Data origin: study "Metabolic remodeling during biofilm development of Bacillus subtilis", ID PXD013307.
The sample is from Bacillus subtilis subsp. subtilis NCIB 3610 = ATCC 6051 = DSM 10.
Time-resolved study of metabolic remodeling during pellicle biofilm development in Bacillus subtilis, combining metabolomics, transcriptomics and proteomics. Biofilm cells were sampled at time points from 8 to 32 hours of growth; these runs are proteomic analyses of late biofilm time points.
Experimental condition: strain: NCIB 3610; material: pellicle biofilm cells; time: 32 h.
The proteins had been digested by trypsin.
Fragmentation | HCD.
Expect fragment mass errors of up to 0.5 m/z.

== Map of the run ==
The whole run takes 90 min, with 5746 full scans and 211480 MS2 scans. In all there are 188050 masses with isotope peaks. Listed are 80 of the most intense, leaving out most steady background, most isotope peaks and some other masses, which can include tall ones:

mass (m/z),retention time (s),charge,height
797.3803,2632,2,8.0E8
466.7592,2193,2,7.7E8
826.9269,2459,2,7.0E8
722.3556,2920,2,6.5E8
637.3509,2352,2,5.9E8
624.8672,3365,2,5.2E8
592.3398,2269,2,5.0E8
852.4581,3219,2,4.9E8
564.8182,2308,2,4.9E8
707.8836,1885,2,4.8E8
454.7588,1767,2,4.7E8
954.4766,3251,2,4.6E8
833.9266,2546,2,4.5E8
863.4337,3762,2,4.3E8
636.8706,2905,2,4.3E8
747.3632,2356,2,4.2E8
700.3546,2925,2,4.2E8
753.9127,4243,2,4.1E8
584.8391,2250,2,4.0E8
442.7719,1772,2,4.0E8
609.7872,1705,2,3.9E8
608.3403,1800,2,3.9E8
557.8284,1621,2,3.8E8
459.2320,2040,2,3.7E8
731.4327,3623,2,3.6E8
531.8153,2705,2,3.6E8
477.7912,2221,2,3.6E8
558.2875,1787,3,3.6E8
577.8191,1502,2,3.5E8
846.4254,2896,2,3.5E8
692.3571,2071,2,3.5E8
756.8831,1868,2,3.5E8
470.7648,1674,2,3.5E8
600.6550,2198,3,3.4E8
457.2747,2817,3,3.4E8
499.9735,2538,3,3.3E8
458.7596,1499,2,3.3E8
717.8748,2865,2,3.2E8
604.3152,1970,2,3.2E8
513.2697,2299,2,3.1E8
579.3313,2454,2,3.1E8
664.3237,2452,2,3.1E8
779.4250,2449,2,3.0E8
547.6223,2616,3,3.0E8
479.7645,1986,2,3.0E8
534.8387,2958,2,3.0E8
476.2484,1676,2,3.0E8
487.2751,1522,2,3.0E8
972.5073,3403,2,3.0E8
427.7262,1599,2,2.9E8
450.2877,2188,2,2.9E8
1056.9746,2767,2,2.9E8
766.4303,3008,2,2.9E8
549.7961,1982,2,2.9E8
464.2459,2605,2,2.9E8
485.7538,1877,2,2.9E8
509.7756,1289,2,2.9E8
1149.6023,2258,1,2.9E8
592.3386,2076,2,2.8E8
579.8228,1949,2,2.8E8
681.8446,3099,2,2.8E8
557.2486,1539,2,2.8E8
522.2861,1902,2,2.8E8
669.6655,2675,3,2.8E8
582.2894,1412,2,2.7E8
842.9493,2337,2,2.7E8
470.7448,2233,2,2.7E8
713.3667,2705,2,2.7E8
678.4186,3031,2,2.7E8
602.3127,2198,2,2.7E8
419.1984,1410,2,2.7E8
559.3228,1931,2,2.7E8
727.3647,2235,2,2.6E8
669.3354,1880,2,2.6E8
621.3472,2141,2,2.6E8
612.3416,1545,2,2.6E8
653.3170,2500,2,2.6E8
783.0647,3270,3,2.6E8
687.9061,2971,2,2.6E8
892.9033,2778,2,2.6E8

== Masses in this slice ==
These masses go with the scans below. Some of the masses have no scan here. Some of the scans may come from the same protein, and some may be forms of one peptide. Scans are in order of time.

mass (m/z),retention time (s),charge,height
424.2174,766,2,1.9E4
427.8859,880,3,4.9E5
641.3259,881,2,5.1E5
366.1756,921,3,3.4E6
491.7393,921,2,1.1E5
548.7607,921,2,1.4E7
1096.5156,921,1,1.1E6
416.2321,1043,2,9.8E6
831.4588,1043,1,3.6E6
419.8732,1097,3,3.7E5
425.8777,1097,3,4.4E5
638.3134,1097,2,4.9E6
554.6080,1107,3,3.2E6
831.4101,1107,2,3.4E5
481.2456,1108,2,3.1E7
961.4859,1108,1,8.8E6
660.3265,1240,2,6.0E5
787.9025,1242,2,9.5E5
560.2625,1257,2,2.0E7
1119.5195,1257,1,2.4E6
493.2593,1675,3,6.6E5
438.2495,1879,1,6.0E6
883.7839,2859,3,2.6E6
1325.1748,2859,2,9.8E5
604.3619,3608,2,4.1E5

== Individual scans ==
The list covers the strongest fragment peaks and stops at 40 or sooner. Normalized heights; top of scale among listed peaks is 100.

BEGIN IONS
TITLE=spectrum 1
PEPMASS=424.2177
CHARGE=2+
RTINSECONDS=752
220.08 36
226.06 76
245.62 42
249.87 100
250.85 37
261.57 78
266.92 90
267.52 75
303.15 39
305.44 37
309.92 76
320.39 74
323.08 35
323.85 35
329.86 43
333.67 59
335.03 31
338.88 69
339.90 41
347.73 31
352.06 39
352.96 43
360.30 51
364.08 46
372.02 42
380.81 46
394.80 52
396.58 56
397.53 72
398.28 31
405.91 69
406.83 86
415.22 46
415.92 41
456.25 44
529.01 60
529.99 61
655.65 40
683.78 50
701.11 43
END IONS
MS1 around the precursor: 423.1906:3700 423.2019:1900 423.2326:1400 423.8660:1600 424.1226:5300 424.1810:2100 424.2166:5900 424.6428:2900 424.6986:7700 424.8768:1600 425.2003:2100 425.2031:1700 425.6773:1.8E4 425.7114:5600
Matched peaks: none made
Interpretation: unidentified

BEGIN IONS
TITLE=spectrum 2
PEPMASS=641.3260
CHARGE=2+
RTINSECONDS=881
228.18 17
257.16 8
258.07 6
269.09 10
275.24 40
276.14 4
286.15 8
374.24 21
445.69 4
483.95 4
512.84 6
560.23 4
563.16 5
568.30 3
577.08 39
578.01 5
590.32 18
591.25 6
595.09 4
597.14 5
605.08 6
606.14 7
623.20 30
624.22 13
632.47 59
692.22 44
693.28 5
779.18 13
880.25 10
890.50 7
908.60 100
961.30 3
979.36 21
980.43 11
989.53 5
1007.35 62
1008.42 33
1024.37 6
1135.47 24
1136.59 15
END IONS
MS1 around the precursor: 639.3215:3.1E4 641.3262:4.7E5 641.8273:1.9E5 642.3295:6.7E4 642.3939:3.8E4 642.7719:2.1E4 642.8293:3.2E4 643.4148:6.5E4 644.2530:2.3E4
Matched peaks: 275.24 -> y2 +KK | 374.24 -> y3 +V | 590.32 -> y5 +SE | 286.15 -> b2 +ER | 692.22 -> b5 +QYD | 779.18 -> b6 +S | 1007.35 -> b8 +EV | 1135.47 -> b9 +K | 257.16 -> y2-H2O | 269.09 -> b2-NH3 | 560.23 -> b4-NH3 | 989.53 -> b8-H2O | 880.25 -> a7 | 577.08 -> b4 or y9++ | 979.36 -> a8 or y8-NH3 | 632.47 -> precursor-H2O++ | 591.25 -> y5 isotope | 693.28 -> b5 isotope | 1008.42 -> b8 isotope | 1136.59 -> b9 isotope
Interpretation: ERQYDSEVKK 0.99

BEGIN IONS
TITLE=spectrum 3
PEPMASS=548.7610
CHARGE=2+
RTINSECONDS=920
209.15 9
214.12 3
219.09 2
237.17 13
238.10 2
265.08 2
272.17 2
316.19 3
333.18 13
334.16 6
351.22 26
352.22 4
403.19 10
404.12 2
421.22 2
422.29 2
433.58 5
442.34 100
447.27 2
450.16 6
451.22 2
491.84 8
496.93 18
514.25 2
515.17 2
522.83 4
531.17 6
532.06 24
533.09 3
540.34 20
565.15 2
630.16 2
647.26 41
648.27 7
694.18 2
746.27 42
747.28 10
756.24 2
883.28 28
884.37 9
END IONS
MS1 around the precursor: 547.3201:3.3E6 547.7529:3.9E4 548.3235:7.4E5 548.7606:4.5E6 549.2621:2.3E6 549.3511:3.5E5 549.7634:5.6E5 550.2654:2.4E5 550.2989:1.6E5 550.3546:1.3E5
Matched peaks: 403.19 -> y4 | 532.06 -> y5 +E | 647.26 -> y6 +D | 746.27 -> y7 +V | 883.28 -> y8 +H | 442.34 -> y8++ | 491.84 -> y9++ +V | 214.12 -> b2 +NV | 351.22 -> b3 +H | 450.16 -> b4 +V | 565.15 -> b5 +D | 694.18 -> b6 +E | 514.25 -> y5-H2O | 333.18 -> b3-H2O | 352.22 -> b3 isotope | 404.12 -> y4 isotope | 451.22 -> b4 isotope | 533.09 -> y5 isotope | 648.27 -> y6 isotope | 747.28 -> y7 isotope | 884.37 -> y8 isotope
Interpretation: NVHVDEGGNR 0.99

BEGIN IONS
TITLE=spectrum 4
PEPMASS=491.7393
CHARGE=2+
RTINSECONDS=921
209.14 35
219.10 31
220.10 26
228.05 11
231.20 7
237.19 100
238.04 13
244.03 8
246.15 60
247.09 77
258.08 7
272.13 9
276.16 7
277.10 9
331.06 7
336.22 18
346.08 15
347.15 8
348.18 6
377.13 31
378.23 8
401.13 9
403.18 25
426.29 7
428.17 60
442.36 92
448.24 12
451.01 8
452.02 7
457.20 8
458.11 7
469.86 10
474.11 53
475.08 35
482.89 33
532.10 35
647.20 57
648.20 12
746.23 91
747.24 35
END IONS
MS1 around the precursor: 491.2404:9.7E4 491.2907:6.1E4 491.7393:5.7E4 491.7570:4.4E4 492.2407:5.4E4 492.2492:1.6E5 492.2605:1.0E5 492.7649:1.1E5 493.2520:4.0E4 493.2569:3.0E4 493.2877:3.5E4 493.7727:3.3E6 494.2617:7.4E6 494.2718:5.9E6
Compared with scan 3, this peptide measures about 114.04 Da lighter. Recurring here: scan 3's y4, y5, y6, y7 and y8++. Shifted by that mass: that scan's b3 to 237.19 (b2 here), b4 to 336.22 (b3 here), b5 to 451.01 (b4 here).
Matched peaks: 346.08 -> y3 +GNR | 403.18 -> y4 +G | 532.10 -> y5 +E | 647.20 -> y6 +D | 746.23 -> y7 +V | 442.36 -> y8++ +H | 237.19 -> b2 +VH | 336.22 -> b3 +V | 451.01 -> b4 +D | 272.13 -> y2-NH3 | 219.10 -> b2-H2O | 209.14 -> a2 | 482.89 -> precursor-H2O++ | 648.20 -> y6 isotope | 747.24 -> y7 isotope
Interpretation: VHVDEGGNR 0.99

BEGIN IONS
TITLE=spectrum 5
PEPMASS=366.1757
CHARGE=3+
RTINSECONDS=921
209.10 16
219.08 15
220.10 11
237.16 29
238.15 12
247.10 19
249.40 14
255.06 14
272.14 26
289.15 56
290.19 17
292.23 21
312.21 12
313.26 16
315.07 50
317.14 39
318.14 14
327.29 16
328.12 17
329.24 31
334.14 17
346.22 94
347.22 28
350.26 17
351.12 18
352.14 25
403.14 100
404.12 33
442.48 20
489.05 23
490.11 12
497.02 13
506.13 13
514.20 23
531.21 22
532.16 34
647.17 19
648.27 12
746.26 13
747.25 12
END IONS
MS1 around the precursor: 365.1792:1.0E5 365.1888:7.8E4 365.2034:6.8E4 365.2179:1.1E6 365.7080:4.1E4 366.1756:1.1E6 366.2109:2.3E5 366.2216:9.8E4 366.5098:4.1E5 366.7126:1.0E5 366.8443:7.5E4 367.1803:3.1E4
Same neutral mass as scan 3, at another charge and at about the same time. Recurring here: scan 3's b3, y4, y5, y6, y7 and y8++.
Matched peaks: 289.15 -> y2 +NR | 346.22 -> y3 +G | 403.14 -> y4 +G | 532.16 -> y5 +E | 647.17 -> y6 +D | 746.26 -> y7 +V | 442.48 -> y8++ +H | 351.12 -> b3 +NVH | 334.14 -> b3-NH3 | 328.12 -> y3-H2O or y9+++ | 404.12 -> y4 isotope
Interpretation: NVHVDEGGNR 0.99

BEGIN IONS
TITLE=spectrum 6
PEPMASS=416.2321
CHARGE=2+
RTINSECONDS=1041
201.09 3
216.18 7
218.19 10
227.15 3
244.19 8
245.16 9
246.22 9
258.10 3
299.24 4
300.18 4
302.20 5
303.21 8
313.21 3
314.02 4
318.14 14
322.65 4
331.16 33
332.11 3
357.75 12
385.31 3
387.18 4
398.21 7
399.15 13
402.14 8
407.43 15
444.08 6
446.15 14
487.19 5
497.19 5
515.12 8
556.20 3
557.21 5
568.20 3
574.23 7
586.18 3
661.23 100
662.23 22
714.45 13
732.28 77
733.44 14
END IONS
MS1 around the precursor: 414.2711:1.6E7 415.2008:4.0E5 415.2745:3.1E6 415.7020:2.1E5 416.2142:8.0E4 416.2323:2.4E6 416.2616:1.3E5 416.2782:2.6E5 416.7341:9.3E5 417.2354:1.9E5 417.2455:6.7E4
Matched peaks: 218.19 -> y2 +AK | 331.16 -> y3 +L | 446.15 -> y4 +D | 574.23 -> y5 +Q | 661.23 -> y6 +S | 732.28 -> y7 +A | 258.10 -> b3 +VAS | 201.09 -> y2-NH3 | 313.21 -> y3-H2O | 556.20 -> y5-H2O | 557.21 -> y5-NH3 | 357.75 -> y7-H2O++ | 586.18 -> a6 | 407.43 -> precursor-H2O++ | 662.23 -> y6 isotope | 733.44 -> y7 isotope
Interpretation: VASQDLAK 0.98

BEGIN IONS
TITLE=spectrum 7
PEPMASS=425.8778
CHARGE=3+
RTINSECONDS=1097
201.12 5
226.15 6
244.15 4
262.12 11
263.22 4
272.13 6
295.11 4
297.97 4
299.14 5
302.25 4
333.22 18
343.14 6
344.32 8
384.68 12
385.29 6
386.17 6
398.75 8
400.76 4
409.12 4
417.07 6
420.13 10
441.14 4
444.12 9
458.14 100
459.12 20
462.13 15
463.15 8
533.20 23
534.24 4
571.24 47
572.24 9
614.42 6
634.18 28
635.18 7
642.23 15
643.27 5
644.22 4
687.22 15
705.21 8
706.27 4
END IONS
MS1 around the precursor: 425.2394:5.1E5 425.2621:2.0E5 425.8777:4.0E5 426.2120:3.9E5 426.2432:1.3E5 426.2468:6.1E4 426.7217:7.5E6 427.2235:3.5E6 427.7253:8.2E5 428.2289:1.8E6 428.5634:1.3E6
Matched peaks: 262.12 -> y2 +DK | 333.22 -> y3 +A | 462.13 -> y4 +E | 533.20 -> y5 +A | 634.18 -> y6 +T | 705.21 -> y7 +A | 272.13 -> b2 +RD | 343.14 -> b3 +A | 458.14 -> b4 +D | 571.24 -> b5 +I | 642.23 -> b6 +A | 444.12 -> y4-H2O | 344.32 -> y7-H2O++ | 441.14 -> b4-NH3 | 398.75 -> b8-H2O++ | 420.13 -> precursor-H2O+++ | 459.12 -> b4 isotope | 534.24 -> y5 isotope | 572.24 -> b5 isotope | 635.18 -> y6 isotope | 643.27 -> b6 isotope | 706.27 -> y7 isotope
Interpretation: RDADIATAEADK 0.99

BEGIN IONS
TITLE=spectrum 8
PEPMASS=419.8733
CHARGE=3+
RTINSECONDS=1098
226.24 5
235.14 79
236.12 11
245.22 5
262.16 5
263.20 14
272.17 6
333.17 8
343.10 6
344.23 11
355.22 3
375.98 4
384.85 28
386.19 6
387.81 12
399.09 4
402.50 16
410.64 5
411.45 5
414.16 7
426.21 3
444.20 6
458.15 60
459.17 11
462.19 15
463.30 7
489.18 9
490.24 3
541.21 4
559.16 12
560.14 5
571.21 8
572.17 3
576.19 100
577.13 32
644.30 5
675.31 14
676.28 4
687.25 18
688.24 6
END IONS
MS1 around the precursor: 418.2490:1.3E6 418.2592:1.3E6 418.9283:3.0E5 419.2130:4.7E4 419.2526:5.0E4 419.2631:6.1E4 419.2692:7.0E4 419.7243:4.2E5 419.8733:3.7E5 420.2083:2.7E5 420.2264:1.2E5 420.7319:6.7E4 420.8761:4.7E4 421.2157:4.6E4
Against scan 7, this peptide measures about 18.01 Da lighter. Shared peaks include scan 7's b2, b3, b5, y2, y3 and y4. Shifted by that mass: scan 7's y7 to 687.25.
Matched peaks: 262.16 -> y2 +DK | 333.17 -> y3 +A | 462.19 -> y4 +E | 687.25 -> y7 +AT(-18.01)A | 344.23 -> y7++ | 272.17 -> b2 +RD | 343.10 -> b3 +A | 571.21 -> b5 +DI | 444.20 -> y4-H2O | 458.15 -> b4 or y9++ | 572.17 -> b5 isotope | 688.24 -> y7 isotope
Interpretation: RDADIAT(-18.01)AEADK 0.70; alternatively RDADIATAE(-18.01)ADK 0.15

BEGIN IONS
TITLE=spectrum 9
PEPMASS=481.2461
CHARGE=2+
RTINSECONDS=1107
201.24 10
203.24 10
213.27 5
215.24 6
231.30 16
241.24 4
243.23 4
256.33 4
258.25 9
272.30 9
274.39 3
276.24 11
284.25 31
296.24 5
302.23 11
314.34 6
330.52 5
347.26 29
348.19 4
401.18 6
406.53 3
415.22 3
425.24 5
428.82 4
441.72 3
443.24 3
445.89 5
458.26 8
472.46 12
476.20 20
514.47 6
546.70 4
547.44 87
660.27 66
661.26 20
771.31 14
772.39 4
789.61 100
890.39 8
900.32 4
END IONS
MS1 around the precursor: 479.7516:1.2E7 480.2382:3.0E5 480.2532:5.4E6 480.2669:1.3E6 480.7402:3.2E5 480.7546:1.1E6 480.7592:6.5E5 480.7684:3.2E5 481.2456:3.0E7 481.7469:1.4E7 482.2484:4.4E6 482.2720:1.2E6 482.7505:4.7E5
Matched peaks: 276.24 -> y2 +EK | 347.26 -> y3 +A | 476.20 -> y4 +E | 547.44 -> y5 +A | 660.27 -> y6 +I | 789.61 -> y7 +E | 890.39 -> y8 +T | 445.89 -> y8++ | 302.23 -> b3 +ATE | 415.22 -> b4 +I | 258.25 -> y2-H2O | 284.25 -> b3-H2O | 472.46 -> precursor-H2O++ | 661.26 -> y6 isotope
Interpretation: ATEIAEAEK 0.99

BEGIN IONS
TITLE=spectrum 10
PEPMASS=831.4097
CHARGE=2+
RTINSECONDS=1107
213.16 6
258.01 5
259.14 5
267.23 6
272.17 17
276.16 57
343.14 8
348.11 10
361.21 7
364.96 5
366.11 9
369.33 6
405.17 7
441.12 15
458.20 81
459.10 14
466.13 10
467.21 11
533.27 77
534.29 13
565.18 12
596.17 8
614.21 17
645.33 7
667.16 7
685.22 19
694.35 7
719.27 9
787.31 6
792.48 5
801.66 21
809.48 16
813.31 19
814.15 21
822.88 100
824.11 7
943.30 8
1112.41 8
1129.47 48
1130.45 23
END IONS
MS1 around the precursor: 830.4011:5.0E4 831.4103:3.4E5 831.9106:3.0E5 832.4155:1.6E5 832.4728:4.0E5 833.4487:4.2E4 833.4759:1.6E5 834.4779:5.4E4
Relative to scan 7, this peptide measures about 386.19 Da heavier. Shared peaks include that scan's b2, b3 and b4. Moved by the same mass: that scan's y3 to 719.27 (y6 here).
Matched peaks: 276.16 -> y2 +TR | 405.17 -> y3 +E | 533.27 -> y4 +K | 719.27 -> y6 +AD | 272.17 -> b2 +RD | 343.14 -> b3 +A | 458.20 -> b4 +D | 943.30 -> b9 | 1129.47 -> b11 +AD | 565.18 -> b11++ | 259.14 -> y2-NH3 | 441.12 -> b4-NH3 | 1112.41 -> b11-NH3 | 614.21 -> a6 | 459.10 -> b4 isotope | 534.29 -> y4 isotope | 1130.45 -> b11 isotope
Interpretation: RDADIATAEADKETR 0.99

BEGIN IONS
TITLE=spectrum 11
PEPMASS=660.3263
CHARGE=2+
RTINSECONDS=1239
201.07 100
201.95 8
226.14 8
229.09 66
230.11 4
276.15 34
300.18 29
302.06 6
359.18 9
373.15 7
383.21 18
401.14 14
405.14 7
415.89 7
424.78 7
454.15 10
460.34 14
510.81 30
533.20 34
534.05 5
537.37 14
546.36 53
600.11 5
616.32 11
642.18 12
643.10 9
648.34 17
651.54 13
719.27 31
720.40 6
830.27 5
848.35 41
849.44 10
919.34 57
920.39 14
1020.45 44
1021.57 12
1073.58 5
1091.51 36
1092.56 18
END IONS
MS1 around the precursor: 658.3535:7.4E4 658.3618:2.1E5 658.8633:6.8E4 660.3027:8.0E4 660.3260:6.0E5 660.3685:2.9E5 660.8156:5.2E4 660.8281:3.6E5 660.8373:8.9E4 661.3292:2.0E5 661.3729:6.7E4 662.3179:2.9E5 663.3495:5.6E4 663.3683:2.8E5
Against scan 10, this peptide measures about 342.17 Da lighter. The peaks in common include scan 10's y2, y3, y4 and y6.
Matched peaks: 276.15 -> y2 +TR | 405.14 -> y3 +E | 533.20 -> y4 +K | 648.34 -> y5 +D | 719.27 -> y6 +A | 848.35 -> y7 +E | 424.78 -> y7++ | 919.34 -> y8 +A | 460.34 -> y8++ | 1020.45 -> y9 +T | 510.81 -> y9++ | 1091.51 -> y10 +A | 546.36 -> y10++ | 229.09 -> b2 +DI | 300.18 -> b3 +A | 401.14 -> b4 +T | 830.27 -> y7-H2O | 415.89 -> y7-H2O++ | 1073.58 -> y10-H2O | 537.37 -> y10-H2O++ | 383.21 -> b4-H2O | 454.15 -> b5-H2O | 201.07 -> a2 | 373.15 -> a4 | 651.54 -> precursor-H2O++ | 534.05 -> y4 isotope | 720.40 -> y6 isotope | 849.44 -> y7 isotope | 920.39 -> y8 isotope | 1021.57 -> y9 isotope | 1092.56 -> y10 isotope
Interpretation: DIATAEADKETR 0.99

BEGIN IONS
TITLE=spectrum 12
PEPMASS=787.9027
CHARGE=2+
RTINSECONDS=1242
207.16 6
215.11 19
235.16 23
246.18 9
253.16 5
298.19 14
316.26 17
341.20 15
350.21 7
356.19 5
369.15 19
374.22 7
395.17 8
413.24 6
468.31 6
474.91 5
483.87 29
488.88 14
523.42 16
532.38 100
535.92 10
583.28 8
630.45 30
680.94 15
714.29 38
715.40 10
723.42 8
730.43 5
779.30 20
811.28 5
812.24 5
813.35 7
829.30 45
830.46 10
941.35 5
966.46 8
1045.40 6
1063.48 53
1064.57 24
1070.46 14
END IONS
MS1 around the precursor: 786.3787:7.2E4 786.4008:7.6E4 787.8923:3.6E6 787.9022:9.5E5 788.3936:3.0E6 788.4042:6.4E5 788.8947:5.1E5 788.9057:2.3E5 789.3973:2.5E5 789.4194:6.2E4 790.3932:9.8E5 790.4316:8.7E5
Matched peaks: 246.18 -> y2 +VK | 374.22 -> y3 +Q | 583.28 -> b5 | 813.35 -> b7 +TE | 941.35 -> b8 +Q | 1070.46 -> b9 +E | 535.92 -> b9++
Interpretation: ARQQVTEQEMQVK 0.90

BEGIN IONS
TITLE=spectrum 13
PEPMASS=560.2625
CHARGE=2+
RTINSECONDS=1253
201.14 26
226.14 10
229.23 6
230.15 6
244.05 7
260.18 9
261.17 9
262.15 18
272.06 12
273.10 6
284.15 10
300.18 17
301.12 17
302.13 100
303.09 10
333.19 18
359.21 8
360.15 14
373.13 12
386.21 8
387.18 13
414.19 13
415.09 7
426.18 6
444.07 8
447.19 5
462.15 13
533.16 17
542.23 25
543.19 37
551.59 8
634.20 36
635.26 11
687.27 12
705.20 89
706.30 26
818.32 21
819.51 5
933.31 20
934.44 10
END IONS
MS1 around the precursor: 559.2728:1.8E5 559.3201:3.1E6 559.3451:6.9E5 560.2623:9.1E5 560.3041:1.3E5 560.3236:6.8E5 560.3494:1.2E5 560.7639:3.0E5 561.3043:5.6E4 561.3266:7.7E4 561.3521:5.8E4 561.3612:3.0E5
Compared with scan 7, the neutral mass is about 156.10 Da lighter. Shared peaks include that scan's y2, y3, y4, y5, y6 and y7. Shifted by that mass: that scan's b4 to 302.13 (b3 here).
Matched peaks: 262.15 -> y2 +DK | 333.19 -> y3 +A | 462.15 -> y4 +E | 533.16 -> y5 +A | 634.20 -> y6 +T | 705.20 -> y7 +A | 818.32 -> y8 +I | 933.31 -> y9 +D | 302.13 -> b3 +DAD | 244.05 -> y2-H2O | 444.07 -> y4-H2O | 687.27 -> y7-H2O | 284.15 -> b3-H2O | 387.18 -> a4 | 635.26 -> y6 isotope | 706.30 -> y7 isotope | 819.51 -> y8 isotope | 934.44 -> y9 isotope
Interpretation: DADIATAEADK 0.99

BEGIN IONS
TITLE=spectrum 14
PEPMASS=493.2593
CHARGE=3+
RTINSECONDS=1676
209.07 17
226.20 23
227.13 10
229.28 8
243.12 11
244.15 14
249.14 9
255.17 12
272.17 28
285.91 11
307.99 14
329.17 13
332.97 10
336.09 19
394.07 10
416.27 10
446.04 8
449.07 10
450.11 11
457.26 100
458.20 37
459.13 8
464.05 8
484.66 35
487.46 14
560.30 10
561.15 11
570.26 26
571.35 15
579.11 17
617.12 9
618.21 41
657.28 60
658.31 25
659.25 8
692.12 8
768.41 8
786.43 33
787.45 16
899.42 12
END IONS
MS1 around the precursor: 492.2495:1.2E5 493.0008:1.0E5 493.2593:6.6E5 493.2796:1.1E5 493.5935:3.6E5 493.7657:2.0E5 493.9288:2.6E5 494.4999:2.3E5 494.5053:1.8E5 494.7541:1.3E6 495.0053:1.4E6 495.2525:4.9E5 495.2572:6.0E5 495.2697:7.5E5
Matched peaks: 272.17 -> y2 +PR | 457.26 -> y4 +GK | 229.28 -> y4++ | 570.26 -> y5 +L | 285.91 -> y5++ | 657.28 -> y6 +S | 329.17 -> y6++ | 786.43 -> y7 +E | 394.07 -> y7++ | 899.42 -> y8 +L | 450.11 -> y8++ | 560.30 -> y10++ +GY | 618.21 -> y11++ +N(+0.98) | 244.15 -> b2 +DK | 416.27 -> b4 +N(+0.98)G | 579.11 -> b5 +Y | 692.12 -> b6 +L | 255.17 -> y2-NH3 | 561.15 -> b5-H2O | 487.46 -> precursor-H2O+++ | 458.20 -> y4 isotope | 658.31 -> y6 isotope | 787.45 -> y7 isotope
Interpretation: DKN(+0.98)GYLESLGKPR 0.99

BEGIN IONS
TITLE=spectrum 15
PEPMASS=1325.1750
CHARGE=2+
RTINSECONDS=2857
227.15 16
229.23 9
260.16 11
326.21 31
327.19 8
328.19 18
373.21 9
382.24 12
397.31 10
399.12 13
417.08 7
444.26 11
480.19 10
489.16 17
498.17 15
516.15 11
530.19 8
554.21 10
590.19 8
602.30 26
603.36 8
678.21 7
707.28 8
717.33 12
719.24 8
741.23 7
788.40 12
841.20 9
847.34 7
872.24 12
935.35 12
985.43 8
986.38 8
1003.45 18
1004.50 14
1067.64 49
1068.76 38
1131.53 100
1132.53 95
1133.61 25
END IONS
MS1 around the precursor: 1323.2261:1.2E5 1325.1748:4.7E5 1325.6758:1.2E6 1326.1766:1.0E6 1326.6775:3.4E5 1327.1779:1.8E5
Matched peaks: 260.16 -> y2 +IK | 373.21 -> y3 +I | 444.26 -> y4 +A | 602.30 -> y6 +GT | 717.33 -> y7 +D | 788.40 -> y8 +A | 935.35 -> y9 +M(+15.99) | 1131.53 -> y11 +PV | 1067.64 -> y20++ | 229.23 -> b2 +LD | 328.19 -> b3 +V | 516.15 -> b5 +ST | 498.17 -> b5-H2O | 986.38 -> b9-H2O | 603.36 -> y6 isotope
Interpretation: LDVSTPEVYTEQGVPVM(+15.99)ADGTAIIK 0.99

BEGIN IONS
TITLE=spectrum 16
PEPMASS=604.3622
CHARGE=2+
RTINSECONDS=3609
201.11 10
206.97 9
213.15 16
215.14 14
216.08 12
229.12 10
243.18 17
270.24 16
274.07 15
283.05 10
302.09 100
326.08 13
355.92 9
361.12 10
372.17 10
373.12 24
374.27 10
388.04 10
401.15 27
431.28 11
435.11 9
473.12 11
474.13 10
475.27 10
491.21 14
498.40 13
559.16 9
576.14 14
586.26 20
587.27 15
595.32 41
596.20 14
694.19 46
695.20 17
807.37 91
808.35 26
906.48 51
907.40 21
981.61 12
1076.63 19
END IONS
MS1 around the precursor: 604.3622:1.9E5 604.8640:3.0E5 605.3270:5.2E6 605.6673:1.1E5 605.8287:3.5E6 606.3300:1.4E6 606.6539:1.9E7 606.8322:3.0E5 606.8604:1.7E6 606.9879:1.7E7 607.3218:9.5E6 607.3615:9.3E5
Matched peaks: 361.12 -> y3 +TIK | 694.19 -> y6 +VSF | 807.37 -> y7 +I | 906.48 -> y8 +V | 1076.63 -> y10 +GL | 302.09 -> b3 +MGL | 401.15 -> b4 +V | 243.18 -> y2-NH3 | 491.21 -> y4-NH3 | 274.07 -> a3 | 373.12 -> a4 | 695.20 -> y6 isotope | 808.35 -> y7 isotope | 907.40 -> y8 isotope
Interpretation: MGLVIVSFTIK 0.99

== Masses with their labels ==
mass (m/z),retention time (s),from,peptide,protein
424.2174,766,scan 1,unknown,-
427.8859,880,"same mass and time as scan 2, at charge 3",ERQYDSEVKK,floT
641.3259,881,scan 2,ERQYDSEVKK,floT
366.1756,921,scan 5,NVHVDEGGNR,floT
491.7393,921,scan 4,VHVDEGGNR,floT
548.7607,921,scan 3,NVHVDEGGNR,floT
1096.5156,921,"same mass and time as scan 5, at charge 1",NVHVDEGGNR,floT
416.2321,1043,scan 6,VASQDLAK,floT
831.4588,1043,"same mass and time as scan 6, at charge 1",VASQDLAK,floT
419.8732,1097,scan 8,RDADIAT(-18.01)AEADK (site uncertain),floT
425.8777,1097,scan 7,RDADIATAEADK,floT
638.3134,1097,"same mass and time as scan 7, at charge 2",RDADIATAEADK,floT
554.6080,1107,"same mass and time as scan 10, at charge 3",RDADIATAEADKETR,floT
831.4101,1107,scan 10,RDADIATAEADKETR,floT
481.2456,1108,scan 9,ATEIAEAEK,floT (or a close relative)
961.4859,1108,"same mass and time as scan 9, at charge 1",ATEIAEAEK,floT (or a close relative)
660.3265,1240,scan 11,DIATAEADKETR,floT
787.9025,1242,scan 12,ARQQVTEQEMQVK,floT
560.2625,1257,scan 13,DADIATAEADK,floT
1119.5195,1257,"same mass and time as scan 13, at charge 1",DADIATAEADK,floT
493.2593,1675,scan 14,DKN(+0.98)GYLESLGKPR,floT
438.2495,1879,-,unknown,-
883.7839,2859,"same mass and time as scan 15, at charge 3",LDVSTPEVYTEQGVPVM(+15.99)ADGTAIIK,floT
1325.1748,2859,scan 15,LDVSTPEVYTEQGVPVM(+15.99)ADGTAIIK,floT
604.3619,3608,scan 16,MGLVIVSFTIK,floT

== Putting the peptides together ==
- Scans 2, 3, 4, 5, 6, 7, 8, 9, 10, 11, 12, 13, 14, 15 and 16: 13 peptides of Flotillin-like protein FloT (floT, O32076). These scans cover residues 47-56, 84-108, 169-187, 191-203, 209-223, 241-249, 280-292 and 311-320 of its 509 residues. 1 of the peptides could also come from a close relative.